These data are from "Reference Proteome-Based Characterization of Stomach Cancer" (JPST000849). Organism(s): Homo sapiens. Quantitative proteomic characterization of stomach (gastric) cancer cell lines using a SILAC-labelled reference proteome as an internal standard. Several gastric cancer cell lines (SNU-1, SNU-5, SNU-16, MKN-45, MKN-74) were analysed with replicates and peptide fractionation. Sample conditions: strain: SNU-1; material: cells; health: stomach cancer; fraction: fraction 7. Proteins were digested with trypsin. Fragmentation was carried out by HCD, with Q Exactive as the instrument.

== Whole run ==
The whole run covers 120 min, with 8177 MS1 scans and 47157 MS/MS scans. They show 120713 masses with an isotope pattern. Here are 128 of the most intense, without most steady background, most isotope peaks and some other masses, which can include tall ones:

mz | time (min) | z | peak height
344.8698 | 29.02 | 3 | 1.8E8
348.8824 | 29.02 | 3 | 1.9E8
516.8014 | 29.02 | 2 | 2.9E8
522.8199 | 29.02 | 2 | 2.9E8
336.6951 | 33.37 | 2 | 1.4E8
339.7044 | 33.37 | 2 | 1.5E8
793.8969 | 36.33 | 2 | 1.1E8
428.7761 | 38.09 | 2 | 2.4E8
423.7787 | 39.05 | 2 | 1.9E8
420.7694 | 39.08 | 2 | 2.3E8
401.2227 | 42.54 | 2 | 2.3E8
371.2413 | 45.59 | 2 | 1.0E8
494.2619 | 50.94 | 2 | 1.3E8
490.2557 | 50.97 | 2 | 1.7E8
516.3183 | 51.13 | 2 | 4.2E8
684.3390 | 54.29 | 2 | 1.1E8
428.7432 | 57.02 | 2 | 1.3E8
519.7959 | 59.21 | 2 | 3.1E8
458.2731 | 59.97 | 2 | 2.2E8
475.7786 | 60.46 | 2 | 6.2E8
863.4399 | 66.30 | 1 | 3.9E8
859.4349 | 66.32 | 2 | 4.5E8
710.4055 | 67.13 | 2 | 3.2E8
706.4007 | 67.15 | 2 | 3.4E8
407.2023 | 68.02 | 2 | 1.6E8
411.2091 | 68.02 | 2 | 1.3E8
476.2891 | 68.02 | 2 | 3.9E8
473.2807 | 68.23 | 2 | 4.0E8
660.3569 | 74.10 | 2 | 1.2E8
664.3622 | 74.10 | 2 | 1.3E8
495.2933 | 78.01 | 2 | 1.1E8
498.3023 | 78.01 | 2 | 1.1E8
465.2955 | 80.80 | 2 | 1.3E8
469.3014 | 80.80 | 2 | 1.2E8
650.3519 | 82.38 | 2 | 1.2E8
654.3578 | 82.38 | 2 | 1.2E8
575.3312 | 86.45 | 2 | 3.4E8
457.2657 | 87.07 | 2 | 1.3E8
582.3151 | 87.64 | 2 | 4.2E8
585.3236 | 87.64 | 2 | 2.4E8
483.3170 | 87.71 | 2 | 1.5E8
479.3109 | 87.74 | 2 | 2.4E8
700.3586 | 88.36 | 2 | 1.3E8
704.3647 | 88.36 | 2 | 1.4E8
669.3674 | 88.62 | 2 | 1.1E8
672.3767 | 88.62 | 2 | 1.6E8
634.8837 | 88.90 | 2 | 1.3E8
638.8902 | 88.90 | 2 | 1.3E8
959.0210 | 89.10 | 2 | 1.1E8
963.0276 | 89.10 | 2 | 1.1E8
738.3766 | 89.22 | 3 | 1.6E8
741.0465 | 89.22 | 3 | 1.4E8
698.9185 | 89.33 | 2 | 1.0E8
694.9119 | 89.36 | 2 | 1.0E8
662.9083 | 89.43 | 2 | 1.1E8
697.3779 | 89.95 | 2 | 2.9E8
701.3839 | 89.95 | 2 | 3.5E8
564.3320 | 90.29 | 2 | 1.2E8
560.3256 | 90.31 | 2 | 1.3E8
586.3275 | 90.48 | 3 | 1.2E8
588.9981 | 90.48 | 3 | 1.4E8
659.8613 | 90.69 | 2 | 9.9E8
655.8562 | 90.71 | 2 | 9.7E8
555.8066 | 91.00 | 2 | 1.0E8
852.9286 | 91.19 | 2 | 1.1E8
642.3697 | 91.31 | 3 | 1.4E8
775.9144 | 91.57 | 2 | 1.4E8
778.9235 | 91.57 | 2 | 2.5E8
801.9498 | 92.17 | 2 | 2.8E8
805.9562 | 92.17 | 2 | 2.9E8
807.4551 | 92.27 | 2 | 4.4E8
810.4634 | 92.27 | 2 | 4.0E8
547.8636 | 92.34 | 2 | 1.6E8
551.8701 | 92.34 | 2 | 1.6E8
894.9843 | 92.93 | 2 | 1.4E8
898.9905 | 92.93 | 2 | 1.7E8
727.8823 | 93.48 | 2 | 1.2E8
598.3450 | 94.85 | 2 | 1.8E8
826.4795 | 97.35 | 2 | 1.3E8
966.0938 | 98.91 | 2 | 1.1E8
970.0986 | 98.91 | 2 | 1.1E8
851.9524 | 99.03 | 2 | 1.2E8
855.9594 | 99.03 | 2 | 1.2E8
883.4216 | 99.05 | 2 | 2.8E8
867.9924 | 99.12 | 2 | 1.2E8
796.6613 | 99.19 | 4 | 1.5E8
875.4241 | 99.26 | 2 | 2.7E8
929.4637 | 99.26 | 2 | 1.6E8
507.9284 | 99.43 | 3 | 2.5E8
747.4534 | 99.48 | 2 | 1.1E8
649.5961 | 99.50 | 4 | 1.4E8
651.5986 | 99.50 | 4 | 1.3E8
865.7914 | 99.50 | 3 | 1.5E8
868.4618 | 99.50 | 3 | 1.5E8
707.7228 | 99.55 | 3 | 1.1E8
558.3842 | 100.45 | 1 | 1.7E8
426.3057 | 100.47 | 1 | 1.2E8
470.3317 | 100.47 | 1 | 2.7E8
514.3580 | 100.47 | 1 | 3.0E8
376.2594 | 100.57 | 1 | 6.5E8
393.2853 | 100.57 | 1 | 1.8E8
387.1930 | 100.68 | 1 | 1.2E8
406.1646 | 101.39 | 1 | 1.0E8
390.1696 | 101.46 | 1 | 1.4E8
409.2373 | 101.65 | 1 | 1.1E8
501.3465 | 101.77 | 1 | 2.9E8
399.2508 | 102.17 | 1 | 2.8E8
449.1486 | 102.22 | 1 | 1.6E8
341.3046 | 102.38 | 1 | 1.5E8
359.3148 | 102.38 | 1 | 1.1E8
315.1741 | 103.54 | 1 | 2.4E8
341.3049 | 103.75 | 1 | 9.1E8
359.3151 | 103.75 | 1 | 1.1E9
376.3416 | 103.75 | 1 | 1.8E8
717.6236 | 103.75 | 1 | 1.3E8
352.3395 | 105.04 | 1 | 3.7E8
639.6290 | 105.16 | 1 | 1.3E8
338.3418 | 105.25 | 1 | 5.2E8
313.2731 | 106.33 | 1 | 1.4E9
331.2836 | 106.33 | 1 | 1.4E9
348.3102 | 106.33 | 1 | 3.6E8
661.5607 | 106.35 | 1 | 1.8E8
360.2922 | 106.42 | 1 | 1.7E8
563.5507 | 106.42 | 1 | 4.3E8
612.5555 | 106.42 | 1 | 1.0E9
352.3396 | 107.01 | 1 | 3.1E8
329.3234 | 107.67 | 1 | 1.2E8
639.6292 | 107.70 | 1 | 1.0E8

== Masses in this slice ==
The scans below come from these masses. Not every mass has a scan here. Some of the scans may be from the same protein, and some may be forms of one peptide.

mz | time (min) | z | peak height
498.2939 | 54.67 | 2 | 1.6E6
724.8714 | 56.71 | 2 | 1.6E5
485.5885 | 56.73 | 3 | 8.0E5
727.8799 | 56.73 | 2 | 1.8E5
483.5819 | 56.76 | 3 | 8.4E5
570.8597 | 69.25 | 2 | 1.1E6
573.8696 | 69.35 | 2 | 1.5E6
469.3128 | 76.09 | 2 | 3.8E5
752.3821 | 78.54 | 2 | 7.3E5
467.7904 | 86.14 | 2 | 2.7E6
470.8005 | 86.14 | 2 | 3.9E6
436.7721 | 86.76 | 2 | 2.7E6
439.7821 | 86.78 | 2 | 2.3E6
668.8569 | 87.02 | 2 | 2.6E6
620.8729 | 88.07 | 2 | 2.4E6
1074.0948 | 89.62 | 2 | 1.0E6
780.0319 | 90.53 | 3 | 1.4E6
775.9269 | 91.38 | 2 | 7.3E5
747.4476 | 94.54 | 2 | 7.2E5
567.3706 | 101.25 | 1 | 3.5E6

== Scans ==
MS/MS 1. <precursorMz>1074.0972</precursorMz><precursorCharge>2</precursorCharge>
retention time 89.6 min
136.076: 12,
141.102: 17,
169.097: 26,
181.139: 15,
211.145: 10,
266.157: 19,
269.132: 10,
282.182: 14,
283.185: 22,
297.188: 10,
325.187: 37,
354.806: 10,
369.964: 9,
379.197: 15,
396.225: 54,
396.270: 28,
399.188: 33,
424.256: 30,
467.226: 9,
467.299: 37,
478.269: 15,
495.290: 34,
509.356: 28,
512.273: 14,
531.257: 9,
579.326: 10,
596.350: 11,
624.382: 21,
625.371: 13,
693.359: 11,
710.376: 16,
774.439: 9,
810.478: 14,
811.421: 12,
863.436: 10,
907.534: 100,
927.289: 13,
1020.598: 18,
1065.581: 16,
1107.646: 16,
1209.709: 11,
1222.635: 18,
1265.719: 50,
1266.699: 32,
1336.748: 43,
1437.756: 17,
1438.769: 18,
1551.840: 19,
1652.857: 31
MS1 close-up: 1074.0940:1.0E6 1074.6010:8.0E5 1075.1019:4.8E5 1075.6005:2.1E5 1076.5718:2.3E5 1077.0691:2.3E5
Plausible peptides:
1. APLNVTNTAGTSLPSVDLLQK[+8.0142] (confident)
Labelled peaks:
907.534  y8+
396.225  b4+
1265.719  y12+
1336.748  y13+
325.187  int PLN
467.299  a5+
495.290  b5+
399.188  int PSVD
424.256  int PLNV
509.356  y4+
396.270  y3+
169.097  b2+
283.185  y2+
624.382  y5+
1551.840  y15+
266.157  y2-NH3+
1222.635  b13-H2O+
1020.598  y9+
141.102  a2+
710.376  b7+
1065.581  precursor-NH3++
1107.646  y10+
478.269  b5-NH3+
379.197  b4-NH3+
282.182  b3+
810.478  y7+
512.273  int PSVDL
811.421  b8+
596.350  b6+
693.359  b7-NH3+
211.145  int PL

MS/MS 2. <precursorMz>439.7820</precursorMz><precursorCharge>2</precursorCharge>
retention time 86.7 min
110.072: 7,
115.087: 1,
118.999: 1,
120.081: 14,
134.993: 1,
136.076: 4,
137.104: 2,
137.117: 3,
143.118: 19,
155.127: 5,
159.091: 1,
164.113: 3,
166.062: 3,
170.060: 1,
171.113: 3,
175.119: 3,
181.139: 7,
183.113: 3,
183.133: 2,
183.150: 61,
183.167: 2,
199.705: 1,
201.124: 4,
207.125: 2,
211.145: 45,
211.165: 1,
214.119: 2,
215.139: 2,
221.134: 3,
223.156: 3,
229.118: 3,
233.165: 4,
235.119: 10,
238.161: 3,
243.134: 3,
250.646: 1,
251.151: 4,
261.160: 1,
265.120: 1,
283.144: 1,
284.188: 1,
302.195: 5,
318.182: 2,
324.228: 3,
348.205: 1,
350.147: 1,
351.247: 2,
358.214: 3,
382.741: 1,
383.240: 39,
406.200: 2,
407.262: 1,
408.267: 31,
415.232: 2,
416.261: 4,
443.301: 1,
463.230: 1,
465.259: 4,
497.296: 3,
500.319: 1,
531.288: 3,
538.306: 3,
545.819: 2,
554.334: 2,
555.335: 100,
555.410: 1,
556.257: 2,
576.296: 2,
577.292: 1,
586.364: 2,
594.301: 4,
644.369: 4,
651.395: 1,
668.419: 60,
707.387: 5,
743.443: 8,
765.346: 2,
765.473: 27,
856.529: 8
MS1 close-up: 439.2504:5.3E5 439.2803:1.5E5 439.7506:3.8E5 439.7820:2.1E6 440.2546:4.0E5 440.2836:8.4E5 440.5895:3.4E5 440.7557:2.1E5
Plausible peptides:
1. LPLFGLGR[+6.0201] (confident)
Labelled peaks:
555.335  y5+
183.150  a2+
668.419  y6+
211.145  b2+
383.240  y7++
408.267  y4+
765.473  y7+
143.118  int GL-CO
120.081  Imm-F
181.139  y1+
233.165  int LF-CO
324.228  b3+
358.214  int PLF
538.306  y5-NH3+
171.113  int GL
238.161  y2+
164.113  y1-NH3+
221.134  y2-NH3+
318.182  int LFG
351.247  y3+
415.232  int PLFG
261.160  int LF
651.395  y6-NH3+

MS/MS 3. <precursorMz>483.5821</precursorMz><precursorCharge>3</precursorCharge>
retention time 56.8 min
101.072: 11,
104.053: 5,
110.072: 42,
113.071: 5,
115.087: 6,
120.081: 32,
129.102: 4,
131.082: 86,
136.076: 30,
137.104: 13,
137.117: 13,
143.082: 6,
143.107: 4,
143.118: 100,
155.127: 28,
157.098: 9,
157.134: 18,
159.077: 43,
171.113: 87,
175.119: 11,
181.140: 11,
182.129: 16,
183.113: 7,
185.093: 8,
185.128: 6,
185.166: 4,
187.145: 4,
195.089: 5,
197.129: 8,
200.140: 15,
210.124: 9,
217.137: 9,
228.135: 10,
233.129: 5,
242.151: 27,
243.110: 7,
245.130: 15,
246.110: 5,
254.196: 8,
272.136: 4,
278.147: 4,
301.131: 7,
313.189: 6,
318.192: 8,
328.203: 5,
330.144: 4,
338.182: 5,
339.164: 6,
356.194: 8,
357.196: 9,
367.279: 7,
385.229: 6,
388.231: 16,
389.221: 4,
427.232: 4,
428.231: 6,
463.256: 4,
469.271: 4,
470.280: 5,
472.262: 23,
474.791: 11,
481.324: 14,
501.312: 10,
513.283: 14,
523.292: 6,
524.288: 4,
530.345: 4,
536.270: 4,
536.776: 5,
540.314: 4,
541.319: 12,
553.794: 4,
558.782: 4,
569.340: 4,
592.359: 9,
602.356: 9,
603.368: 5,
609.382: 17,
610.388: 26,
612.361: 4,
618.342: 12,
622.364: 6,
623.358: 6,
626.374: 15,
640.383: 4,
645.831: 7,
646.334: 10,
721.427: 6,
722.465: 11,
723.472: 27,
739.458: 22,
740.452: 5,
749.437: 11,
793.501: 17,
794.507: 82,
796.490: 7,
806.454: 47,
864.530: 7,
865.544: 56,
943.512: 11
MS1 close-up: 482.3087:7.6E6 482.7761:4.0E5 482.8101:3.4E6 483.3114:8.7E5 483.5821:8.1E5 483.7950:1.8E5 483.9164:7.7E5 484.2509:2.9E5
Plausible peptides:
1. SASPYHGFTIVNR (confident)
Labelled peaks:
131.082  a2+
806.454  y7+
159.077  b2+
110.072  Imm-H
120.081  Imm-F
136.076  Imm-Y
472.262  y8++
388.231  y3+
943.512  y8+
175.119  y1+
749.437  y6+
646.334  y11++ iso1
501.312  y4+
602.356  y5+
645.831  y11++
246.110  b3+
272.136  y2-NH3+
553.794  y9++
463.256  y8-H2O++

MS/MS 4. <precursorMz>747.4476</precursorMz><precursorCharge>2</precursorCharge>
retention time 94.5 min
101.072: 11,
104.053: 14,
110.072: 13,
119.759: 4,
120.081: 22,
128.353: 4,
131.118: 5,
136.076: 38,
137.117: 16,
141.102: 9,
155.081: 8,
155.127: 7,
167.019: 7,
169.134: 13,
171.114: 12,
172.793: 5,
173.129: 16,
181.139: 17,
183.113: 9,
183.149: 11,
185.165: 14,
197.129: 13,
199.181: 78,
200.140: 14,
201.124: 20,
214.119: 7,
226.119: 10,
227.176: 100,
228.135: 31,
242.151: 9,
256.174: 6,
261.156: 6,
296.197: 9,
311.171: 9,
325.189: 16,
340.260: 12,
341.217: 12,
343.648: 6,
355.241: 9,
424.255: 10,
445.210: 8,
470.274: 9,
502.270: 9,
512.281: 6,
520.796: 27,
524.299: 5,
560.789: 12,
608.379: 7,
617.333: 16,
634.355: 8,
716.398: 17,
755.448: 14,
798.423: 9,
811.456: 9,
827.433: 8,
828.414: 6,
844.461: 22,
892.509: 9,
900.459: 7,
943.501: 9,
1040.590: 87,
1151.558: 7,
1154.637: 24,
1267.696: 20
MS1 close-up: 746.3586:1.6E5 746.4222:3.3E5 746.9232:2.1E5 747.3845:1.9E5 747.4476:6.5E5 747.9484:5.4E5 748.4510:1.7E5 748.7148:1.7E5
Plausible peptides:
1. ILLNPVQVFDVTK[+8.0142] (confident)
Labelled peaks:
227.176  b2+
1040.590  y9+
199.181  a2+
228.135  int LN
520.796  y9++
1154.637  y10+
120.081  Imm-F
844.461  y7+
1267.696  y11+
201.124  int VT
716.398  y6+
325.189  int LNP
617.333  y5+
173.129  int VT-CO
137.117  y1-H2O+
200.140  int LN-CO
197.129  int PV
169.134  int PV-CO
341.217  int LLN
340.260  b3+
101.072  Imm-Q
424.255  int LNPV
311.171  int NPV
470.274  y4+
183.113  int VT-H2O
355.241  y3+
827.433  y7-NH3+
634.355  y11++
155.127  y1+
256.174  y2+
512.281  y9-NH3++

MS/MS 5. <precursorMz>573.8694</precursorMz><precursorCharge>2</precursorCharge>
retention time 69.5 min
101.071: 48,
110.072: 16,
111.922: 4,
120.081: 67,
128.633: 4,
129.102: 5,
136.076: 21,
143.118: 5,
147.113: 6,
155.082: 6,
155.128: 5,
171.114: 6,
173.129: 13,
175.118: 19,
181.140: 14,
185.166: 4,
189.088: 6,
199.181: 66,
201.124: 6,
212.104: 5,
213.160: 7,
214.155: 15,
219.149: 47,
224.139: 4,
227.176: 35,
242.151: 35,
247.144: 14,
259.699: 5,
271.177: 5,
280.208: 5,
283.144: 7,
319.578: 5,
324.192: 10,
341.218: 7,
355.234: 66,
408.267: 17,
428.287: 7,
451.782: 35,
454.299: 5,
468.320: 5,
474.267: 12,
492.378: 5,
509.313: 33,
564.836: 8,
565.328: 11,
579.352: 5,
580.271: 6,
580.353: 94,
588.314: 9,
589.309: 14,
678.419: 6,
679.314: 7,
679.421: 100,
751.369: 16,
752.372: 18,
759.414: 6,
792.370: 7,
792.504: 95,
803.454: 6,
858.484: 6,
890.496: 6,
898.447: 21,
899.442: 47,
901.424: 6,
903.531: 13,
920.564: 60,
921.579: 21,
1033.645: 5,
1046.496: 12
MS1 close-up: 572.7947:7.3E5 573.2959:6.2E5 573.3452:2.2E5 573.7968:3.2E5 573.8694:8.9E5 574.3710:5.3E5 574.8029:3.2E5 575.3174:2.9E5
Plausible peptides:
1. ILQLVATGAVR[+6.0201] (confident)
Labelled peaks:
679.421  y7+
792.504  y8+
580.353  y6+
199.181  a2+
355.234  b3+
920.564  y9+
101.071  Imm-Q
227.176  b2+
451.782  y9-H2O++
242.151  int LQ
509.313  y5+
408.267  y4+
214.155  int LQ-CO
181.140  y1+
903.531  y9-NH3+
341.218  int QLV
213.160  int LV
171.114  int VA
1033.645  y10+
468.320  b4+
280.208  y2+
143.118  int VA-CO
185.166  int LV-CO

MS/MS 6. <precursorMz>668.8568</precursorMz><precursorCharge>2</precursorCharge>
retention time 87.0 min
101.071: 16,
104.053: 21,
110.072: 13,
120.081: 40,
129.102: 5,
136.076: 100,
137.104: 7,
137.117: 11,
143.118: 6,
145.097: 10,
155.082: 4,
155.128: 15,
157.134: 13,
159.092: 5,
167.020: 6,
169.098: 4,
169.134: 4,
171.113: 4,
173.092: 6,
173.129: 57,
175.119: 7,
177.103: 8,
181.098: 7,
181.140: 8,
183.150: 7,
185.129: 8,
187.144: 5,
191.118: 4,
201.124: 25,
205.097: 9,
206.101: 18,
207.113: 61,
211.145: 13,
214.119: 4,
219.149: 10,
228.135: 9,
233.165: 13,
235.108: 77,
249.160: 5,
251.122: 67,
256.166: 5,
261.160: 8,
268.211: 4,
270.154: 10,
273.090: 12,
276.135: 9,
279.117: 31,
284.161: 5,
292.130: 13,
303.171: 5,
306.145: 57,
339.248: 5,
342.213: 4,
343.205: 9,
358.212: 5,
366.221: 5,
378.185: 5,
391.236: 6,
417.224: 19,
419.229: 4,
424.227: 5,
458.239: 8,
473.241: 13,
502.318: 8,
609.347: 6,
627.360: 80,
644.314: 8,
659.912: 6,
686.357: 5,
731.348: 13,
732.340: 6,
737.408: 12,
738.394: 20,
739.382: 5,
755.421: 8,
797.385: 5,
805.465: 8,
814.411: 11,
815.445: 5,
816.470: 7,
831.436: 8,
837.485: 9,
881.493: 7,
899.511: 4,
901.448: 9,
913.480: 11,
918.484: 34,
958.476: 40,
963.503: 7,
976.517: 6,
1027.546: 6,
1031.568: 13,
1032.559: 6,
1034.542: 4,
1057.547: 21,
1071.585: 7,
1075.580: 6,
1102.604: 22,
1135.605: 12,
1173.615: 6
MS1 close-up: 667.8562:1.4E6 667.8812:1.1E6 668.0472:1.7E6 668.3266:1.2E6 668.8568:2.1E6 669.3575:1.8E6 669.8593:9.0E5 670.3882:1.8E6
Plausible peptides:
1. YAALYQPLFDK[+8.0142] (confident)
Labelled peaks:
136.076  Imm-Y
627.360  y5+
235.108  b2+
207.113  a2+
306.145  b3+
120.081  Imm-F
918.484  y7+
1102.604  y9+
738.394  y6-NH3+
417.224  y3+
101.071  Imm-Q
155.128  y1+
473.241  int PLFD
157.134  int AL-CO
1031.568  y8+
211.145  int PL
292.130  int YQ
233.165  int LF-CO
737.408  y6-H2O+
137.117  y1-H2O+
270.154  y2+
901.448  y7-NH3+
185.129  int AL
261.160  int LF
755.421  y6+
183.150  int PL-CO
609.347  y5-H2O+
391.236  a4+
256.166  int AAL
358.212  int PLF
419.229  b4+

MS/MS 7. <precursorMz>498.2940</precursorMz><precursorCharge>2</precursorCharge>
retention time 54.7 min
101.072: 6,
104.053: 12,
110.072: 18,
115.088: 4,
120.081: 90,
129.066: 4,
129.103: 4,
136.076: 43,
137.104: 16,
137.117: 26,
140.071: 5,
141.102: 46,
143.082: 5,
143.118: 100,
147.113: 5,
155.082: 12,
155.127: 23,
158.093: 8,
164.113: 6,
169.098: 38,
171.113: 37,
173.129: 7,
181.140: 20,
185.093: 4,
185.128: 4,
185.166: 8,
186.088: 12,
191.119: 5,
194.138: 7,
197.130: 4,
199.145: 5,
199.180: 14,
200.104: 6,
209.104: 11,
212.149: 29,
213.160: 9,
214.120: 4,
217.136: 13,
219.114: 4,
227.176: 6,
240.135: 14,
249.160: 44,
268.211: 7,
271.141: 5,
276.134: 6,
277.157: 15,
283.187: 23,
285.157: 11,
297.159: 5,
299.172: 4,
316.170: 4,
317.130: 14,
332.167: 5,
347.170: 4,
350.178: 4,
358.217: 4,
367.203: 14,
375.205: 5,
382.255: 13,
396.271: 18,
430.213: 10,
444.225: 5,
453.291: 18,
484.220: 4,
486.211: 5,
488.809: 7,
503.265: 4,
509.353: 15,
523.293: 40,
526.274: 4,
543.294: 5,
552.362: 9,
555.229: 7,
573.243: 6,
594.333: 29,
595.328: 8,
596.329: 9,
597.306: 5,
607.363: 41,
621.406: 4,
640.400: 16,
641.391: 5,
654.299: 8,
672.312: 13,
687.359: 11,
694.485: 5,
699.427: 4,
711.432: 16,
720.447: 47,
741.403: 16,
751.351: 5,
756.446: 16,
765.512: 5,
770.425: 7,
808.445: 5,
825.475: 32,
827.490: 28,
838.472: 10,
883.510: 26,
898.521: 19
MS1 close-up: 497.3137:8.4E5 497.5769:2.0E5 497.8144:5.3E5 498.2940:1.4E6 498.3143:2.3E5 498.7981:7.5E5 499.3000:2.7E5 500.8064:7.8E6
Plausible peptides:
1. AVNAMILAGK[+8.0142] (confident)
Labelled peaks:
143.118  a2+
171.113  b2+
825.475  y8+
212.149  y2+
137.117  y1-H2O+
155.127  y1+
283.187  y3+
396.271  y4+
640.400  y6+
711.432  y7+
509.353  y5+
317.130  int NAM
104.053  Imm-M
285.157  b3+
430.213  int NAMI
194.138  y2-H2O+
808.445  y8-NH3+
316.170  int AMI
358.217  int MIL

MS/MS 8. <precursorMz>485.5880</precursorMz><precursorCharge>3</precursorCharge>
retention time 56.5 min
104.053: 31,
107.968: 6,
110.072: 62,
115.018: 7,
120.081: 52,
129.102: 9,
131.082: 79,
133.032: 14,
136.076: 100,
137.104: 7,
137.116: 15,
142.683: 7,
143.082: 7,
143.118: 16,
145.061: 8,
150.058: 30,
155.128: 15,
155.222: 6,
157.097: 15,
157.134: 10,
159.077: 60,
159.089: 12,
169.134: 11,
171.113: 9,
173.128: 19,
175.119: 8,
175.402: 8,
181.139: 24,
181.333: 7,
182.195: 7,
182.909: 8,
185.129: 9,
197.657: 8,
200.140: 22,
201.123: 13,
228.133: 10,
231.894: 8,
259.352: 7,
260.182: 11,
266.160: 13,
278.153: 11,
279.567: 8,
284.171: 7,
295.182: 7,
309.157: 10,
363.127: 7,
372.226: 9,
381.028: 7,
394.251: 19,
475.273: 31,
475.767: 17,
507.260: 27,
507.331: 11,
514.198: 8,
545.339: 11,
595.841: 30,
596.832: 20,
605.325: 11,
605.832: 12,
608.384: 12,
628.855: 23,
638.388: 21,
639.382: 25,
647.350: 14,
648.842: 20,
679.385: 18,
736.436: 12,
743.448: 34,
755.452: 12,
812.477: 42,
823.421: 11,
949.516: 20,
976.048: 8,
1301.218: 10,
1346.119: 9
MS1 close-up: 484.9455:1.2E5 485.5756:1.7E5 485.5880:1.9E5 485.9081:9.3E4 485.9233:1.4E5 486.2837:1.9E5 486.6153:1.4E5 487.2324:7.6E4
Against scan 3, the neutral mass is about 6.02 Da heavier. Shared peaks include that scan's b2+. Moved by the same mass: scan 3's y1+ to 181.139, y3+ to 394.251, y4+ to 507.331, y5+ to 608.384, y6+ to 755.452.
Plausible peptides:
1. SASPYHGFTIVNR[+6.0201] (confident)
Labelled peaks:
136.076  Imm-Y
131.082  a2+
110.072  Imm-H
159.077  b2+
120.081  Imm-F
812.477  y7+
475.273  y8++
181.139  y1+
648.842  y11++
949.516  y8+
394.251  y3+
605.832  y10++ iso1
608.384  y5+
755.452  y6+
507.331  y4+
605.325  y10++
278.153  y2-NH3+
295.182  y2+

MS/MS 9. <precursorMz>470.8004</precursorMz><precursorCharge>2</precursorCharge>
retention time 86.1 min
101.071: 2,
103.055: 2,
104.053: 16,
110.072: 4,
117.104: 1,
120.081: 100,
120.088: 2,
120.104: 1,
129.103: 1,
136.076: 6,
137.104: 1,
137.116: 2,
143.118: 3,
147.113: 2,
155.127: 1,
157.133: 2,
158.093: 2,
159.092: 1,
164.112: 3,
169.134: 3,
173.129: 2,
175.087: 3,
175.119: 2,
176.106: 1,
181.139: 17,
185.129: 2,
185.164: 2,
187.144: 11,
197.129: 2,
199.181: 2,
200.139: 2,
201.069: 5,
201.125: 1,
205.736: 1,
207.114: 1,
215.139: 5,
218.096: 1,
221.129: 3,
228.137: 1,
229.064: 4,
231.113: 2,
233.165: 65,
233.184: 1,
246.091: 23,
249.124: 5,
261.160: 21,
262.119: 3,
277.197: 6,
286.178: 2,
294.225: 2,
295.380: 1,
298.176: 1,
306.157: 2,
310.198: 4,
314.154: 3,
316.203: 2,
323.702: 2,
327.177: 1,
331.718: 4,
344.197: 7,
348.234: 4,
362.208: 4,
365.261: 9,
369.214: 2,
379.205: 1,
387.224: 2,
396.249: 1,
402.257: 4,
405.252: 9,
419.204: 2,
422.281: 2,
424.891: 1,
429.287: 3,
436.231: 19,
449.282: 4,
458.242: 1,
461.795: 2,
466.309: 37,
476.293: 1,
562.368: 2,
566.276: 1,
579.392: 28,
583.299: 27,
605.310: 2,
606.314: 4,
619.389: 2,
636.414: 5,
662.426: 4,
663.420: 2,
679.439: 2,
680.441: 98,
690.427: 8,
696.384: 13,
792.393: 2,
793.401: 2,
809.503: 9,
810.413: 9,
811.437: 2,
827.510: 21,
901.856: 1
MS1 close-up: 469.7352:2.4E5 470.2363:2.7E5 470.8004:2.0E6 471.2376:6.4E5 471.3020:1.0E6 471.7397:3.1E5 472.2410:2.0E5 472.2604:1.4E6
Plausible peptides:
1. LFTLTALR[+6.0201] (confident)
Labelled peaks:
120.081  Imm-F
680.441  y6+
233.165  a2+
466.309  y4+
579.392  y5+
827.510  y7+
261.160  b2+
181.139  y1+
187.144  int TL-CO
365.261  y3+
809.503  y7-H2O+
405.252  y7-H2O++
344.197  b3-H2O+
277.197  y2-NH3+
215.139  int TL
249.124  int FT
348.234  y3-NH3+
662.426  y6-H2O+
362.208  b3+
331.718  y6-H2O++
449.282  y4-NH3+
164.112  y1-NH3+
221.129  int FT-CO
461.795  precursor-H2O++
663.420  y6-NH3+
197.129  int TL-H2O
294.225  y2+
157.133  int AL-CO
286.178  int LTA
562.368  y5-NH3+
387.224  int TLTA
231.113  int FT-H2O
185.129  int AL

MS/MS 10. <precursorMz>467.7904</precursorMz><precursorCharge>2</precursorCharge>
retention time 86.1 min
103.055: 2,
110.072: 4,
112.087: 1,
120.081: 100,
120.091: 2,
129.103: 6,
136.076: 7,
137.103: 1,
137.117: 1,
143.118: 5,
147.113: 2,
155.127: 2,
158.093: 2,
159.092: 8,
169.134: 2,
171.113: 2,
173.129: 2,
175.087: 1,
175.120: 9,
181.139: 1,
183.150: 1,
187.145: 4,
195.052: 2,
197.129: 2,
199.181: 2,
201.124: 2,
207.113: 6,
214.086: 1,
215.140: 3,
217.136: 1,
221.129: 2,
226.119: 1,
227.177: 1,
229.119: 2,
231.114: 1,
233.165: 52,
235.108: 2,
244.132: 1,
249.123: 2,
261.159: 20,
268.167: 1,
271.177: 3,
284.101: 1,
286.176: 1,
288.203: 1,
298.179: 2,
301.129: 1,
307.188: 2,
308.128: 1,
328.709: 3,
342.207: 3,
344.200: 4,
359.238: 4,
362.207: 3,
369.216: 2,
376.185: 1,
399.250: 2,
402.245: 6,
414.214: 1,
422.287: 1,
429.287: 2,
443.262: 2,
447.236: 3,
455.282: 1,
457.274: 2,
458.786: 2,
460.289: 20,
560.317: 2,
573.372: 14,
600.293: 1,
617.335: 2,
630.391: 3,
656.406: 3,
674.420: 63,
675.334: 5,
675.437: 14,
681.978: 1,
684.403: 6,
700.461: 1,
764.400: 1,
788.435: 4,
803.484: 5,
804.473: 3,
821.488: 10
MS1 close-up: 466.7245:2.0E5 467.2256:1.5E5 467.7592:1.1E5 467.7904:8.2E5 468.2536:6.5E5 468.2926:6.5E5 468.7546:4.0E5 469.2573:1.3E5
Against scan 9, the neutral mass is about 6.02 Da lighter. Recurring here: that scan's b2+ and b3+. Shifted by that mass: that scan's y1+ to 175.120, y2+ to 288.203, y3+ to 359.238, y4+ to 460.289, y5+ to 573.372.
Plausible peptides:
1. LFTLTALR (confident)
Labelled peaks:
120.081  Imm-F
674.420  y6+
233.165  a2+
261.159  b2+
460.289  y4+
573.372  y5+
821.488  y7+
175.120  y1+
402.245  y7-H2O++
803.484  y7-H2O+
359.238  y3+
187.145  int TL-CO
344.200  b3-H2O+
328.709  y6-H2O++
656.406  y6-H2O+
215.140  int TL
271.177  y2-NH3+
362.207  b3+
197.129  int TL-H2O
249.123  int FT
221.129  int FT-CO
158.093  y1-NH3+
458.786  precursor-H2O++
443.262  y4-NH3+
231.114  int FT-H2O
268.167  int LTA-H2O
288.203  y2+
286.176  int LTA
112.087  Imm-R-NH3

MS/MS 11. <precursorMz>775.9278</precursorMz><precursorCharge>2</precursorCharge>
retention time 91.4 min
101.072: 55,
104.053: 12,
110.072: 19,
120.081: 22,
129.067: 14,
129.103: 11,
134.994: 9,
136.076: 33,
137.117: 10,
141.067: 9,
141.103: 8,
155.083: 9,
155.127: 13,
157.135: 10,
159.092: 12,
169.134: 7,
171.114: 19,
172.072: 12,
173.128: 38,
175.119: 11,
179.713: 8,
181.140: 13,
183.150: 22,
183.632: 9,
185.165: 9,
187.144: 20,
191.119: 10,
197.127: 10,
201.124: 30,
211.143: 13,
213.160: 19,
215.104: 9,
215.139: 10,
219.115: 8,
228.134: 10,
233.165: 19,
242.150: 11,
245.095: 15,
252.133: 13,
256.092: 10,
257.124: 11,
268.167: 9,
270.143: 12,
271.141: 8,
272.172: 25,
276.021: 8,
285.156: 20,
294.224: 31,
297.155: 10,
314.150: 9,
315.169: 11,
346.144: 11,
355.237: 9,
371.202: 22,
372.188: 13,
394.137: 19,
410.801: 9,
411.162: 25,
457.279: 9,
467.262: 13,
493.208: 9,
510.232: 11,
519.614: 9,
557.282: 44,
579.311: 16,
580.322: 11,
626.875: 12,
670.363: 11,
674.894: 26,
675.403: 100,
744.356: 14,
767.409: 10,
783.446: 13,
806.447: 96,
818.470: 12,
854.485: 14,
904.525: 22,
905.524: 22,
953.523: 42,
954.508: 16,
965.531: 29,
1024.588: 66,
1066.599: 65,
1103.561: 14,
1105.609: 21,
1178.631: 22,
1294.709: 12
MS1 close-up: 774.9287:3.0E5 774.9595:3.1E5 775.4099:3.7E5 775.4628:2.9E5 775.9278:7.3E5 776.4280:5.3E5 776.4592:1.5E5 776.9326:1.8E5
Plausible peptides:
1. AGQGNVGLALLWSEK[+8.0142] (confident)
Labelled peaks:
1024.588  y9+
101.072  a2+
557.282  y4+
411.162  b5-NH3+
371.202  y3+
854.485  y7+
129.067  b2+
783.446  y6+
155.127  y1+
159.092  Imm-W
1294.709  y12+
670.363  y5+
257.124  b3+
510.232  b6-NH3+
242.150  int GLA
767.409  precursor-NH3++
137.117  y1-H2O+
314.150  b4+
355.237  int GLAL
271.141  int GNV

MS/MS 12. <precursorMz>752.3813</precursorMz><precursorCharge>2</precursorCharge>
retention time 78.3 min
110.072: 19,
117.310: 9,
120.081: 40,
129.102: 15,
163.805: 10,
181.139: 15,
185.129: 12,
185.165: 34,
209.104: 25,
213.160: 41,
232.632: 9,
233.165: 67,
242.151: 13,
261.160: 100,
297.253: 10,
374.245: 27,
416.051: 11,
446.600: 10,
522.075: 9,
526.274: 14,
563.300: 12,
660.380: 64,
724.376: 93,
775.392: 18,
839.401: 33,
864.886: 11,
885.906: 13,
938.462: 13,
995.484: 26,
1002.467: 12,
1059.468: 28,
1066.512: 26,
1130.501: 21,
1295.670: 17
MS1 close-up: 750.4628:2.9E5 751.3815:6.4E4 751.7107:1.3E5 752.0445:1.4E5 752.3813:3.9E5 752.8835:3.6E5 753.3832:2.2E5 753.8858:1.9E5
Plausible peptides:
1. LFLAGYDPTPTM[+15.9949]R[+6.0201] (confident)
Labelled peaks:
261.160  b2+
724.376  y6+
233.165  a2+
660.380  y6-CH4SO+
120.081  Imm-F
839.401  y7+
374.245  b3+
995.484  y9-CH4SO+
181.139  y1+
526.274  y4+
938.462  y8-CH4SO+
242.151  int LAG
185.129  int LA
1002.467  y8+

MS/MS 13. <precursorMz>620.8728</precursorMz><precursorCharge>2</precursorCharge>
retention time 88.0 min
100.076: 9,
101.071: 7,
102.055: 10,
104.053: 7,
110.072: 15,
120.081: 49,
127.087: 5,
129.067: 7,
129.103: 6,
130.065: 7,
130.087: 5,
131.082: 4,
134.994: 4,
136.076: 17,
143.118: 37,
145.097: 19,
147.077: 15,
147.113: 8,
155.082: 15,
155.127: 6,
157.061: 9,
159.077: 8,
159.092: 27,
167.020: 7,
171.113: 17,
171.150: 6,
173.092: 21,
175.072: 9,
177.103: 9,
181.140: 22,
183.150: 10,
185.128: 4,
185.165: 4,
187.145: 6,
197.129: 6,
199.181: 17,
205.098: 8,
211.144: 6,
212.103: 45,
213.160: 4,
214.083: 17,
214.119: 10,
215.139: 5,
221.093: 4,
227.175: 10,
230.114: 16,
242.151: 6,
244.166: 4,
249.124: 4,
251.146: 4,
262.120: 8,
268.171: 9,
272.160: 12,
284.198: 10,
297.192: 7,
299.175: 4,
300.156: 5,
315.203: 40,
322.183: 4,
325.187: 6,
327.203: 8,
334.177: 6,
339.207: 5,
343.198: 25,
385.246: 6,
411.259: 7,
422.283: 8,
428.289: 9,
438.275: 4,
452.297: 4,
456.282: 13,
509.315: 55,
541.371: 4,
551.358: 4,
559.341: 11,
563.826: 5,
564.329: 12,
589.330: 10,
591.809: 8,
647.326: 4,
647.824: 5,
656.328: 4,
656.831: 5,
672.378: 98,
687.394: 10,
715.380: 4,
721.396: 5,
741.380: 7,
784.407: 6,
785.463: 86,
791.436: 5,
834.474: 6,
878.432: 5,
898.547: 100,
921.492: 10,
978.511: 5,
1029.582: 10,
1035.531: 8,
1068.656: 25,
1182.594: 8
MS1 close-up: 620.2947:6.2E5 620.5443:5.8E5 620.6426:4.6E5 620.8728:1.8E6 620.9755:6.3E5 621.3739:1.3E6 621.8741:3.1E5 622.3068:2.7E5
Plausible peptides:
1. ATGILLYGLASR[+6.0201] (confident)
Labelled peaks:
898.547  y8+
672.378  y6+
785.463  y7+
509.315  y5+
212.103  b3-H2O+
315.203  a4+
143.118  int GI-CO
1068.656  y10+
343.198  b4+
181.140  y1+
173.092  b2+
145.097  a2+
171.113  int GI
199.181  int IL-CO
136.076  Imm-Y
230.114  b3+
155.082  b2-H2O+
456.282  b5+
272.160  int TGI
284.198  int GIL
227.175  int IL
428.289  a5+
268.171  y2+
159.077  int TG
385.246  int TGIL
334.177  int LYG
242.151  int GLA
325.187  b4-H2O+
339.207  y3+
551.358  b6-H2O+
438.275  b5-H2O+
452.297  y4+
251.146  y2-NH3+
322.183  y3-NH3+
185.128  int LA
221.093  int YG
131.082  int TG-CO

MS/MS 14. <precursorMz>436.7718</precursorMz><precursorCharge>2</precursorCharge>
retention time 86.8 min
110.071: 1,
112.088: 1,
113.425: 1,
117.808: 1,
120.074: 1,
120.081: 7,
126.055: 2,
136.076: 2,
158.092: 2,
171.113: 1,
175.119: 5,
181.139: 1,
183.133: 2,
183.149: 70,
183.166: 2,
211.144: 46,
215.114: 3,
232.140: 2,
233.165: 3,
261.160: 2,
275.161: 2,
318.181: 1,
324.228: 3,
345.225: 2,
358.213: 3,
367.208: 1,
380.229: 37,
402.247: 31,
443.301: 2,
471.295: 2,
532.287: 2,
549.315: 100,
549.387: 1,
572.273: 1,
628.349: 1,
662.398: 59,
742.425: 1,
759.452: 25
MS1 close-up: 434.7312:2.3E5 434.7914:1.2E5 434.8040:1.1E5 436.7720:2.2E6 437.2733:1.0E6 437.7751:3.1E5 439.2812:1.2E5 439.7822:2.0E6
Compared with scan 2, the neutral mass is about 6.02 Da lighter. Shared peaks include scan 2's b2+ and b3+. Moved by the same mass: scan 2's y1+ to 175.119, y2+ to 232.140, y3+ to 345.225, y4+ to 402.247, y5+ to 549.315.
Plausible peptides:
1. LPLFGLGR (confident)
Labelled peaks:
549.315  y5+
183.149  a2+
662.398  y6+
211.144  b2+
380.229  y7++
402.247  y4+
759.452  y7+
120.081  Imm-F
175.119  y1+
324.228  b3+
358.213  int PLF
233.165  int LF-CO
215.114  y2-NH3+
158.092  y1-NH3+
345.225  y3+
532.287  y5-NH3+
275.161  y5++
232.140  y2+
261.160  int LF
443.301  a4+
471.295  b4+
742.425  y7-NH3+
318.181  int LFG
171.113  int GL
112.088  Imm-R-NH3

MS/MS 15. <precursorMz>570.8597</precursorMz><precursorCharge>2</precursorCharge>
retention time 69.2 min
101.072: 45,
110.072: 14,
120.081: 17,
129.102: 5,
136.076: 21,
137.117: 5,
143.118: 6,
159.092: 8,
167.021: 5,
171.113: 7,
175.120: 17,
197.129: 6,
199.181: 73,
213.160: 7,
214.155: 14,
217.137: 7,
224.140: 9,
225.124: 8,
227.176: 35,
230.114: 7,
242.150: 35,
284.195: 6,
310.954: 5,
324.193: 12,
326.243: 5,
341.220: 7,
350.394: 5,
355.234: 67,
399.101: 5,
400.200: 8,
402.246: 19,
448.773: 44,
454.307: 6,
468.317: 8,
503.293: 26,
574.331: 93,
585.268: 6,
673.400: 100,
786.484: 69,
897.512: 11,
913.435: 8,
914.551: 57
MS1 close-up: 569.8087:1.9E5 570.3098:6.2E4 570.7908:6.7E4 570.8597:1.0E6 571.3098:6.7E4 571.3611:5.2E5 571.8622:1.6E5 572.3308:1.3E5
Against scan 5, this peptide measures about 6.02 Da lighter. The peaks in common include scan 5's b2+, b3+ and b4+. Shifted by that mass: that scan's y1+ to 175.120, y4+ to 402.246, y5+ to 503.293, y6+ to 574.331, y7+ to 673.400.
Plausible peptides:
1. ILQLVATGAVR (confident)
Labelled peaks:
673.400  y7+
574.331  y6+
199.181  a2+
786.484  y8+
355.234  b3+
914.551  y9+
101.072  Imm-Q
448.773  y9-H2O++
227.176  b2+
242.150  int LQ
503.293  y5+
402.246  y4+
175.120  y1+
214.155  int LQ-CO
897.512  y9-NH3+
468.317  b4+
171.113  int VA
230.114  int ATG
341.220  int QLV
213.160  int LV
284.195  int LVA
143.118  int VA-CO

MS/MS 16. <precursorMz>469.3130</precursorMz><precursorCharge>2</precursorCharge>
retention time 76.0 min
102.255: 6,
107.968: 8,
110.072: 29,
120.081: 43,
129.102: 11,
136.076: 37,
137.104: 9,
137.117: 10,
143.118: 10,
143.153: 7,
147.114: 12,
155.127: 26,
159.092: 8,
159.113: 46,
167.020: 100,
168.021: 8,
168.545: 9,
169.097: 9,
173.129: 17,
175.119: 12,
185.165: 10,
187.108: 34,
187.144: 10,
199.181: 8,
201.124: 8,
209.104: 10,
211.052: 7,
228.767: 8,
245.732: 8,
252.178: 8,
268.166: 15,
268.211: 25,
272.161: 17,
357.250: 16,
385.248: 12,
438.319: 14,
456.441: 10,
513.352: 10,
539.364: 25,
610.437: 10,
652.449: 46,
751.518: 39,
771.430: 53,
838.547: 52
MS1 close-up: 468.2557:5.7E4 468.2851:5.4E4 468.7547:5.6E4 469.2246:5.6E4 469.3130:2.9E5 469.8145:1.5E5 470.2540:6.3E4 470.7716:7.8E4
Plausible peptides:
1. VSVLTGIIK[+8.0142] (confident)
Labelled peaks:
838.547  y8+
159.113  a2+
652.449  y6+
751.518  y7+
187.108  b2+
155.127  y1+
268.211  y2+
539.364  y5+
272.161  int LTG
268.166  b3-H2O+
438.319  y4+
385.248  int LTGI
137.117  y1-H2O+
169.097  b2-H2O+

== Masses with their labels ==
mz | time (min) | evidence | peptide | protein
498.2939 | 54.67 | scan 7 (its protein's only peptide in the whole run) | AVNAMILAGK[+8.0142] | BAIAP2L1 (rests on one peptide)
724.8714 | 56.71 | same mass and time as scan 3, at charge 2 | SASPYHGFTIVNR | DCP1A
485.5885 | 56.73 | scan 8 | SASPYHGFTIVNR[+6.0201] | DCP1A
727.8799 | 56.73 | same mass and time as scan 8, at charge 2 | SASPYHGFTIVNR[+6.0201] | DCP1A
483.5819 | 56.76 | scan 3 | SASPYHGFTIVNR | DCP1A
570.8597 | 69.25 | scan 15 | ILQLVATGAVR | QARS1
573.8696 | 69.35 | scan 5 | ILQLVATGAVR[+6.0201] | QARS1
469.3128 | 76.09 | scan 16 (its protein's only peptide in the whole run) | VSVLTGIIK[+8.0142] | VPS51 (rests on one peptide)
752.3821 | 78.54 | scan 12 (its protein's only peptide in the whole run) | LFLAGYDPTPTM[+15.9949]R[+6.0201] | VPS26A (rests on one peptide)
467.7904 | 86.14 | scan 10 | LFTLTALR | QARS1
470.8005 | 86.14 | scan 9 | LFTLTALR[+6.0201] | QARS1
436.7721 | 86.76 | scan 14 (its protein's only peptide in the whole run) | LPLFGLGR | MRPS34 (rests on one peptide)
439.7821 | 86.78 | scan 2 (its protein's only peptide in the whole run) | LPLFGLGR[+6.0201] | MRPS34 (rests on one peptide)
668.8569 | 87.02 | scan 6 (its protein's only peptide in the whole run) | YAALYQPLFDK[+8.0142] | NAP1L4 (rests on one peptide)
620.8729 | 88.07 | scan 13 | ATGILLYGLASR[+6.0201] | QARS1
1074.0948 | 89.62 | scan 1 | APLNVTNTAGTSLPSVDLLQK[+8.0142] | DCP1A
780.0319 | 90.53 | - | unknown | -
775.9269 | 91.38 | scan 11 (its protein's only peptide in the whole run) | AGQGNVGLALLWSEK[+8.0142] | IBA57 (rests on one peptide)
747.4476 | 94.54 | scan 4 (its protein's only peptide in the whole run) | ILLNPVQVFDVTK[+8.0142] | DGKE (rests on one peptide)
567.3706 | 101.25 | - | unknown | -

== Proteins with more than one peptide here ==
- Scans 1, 3 and 8: 2 peptides of mRNA-decapping enzyme 1A (DCP1A, Q9NPI6). These scans cover residues 60-72 and 377-397 of its 582 residues.
- Scans 5, 9, 10, 13 and 15: 3 peptides of Glutamine--tRNA ligase (QARS1, P47897). These scans cover residues 51-62, 499-509 and 516-523 of its 775 residues.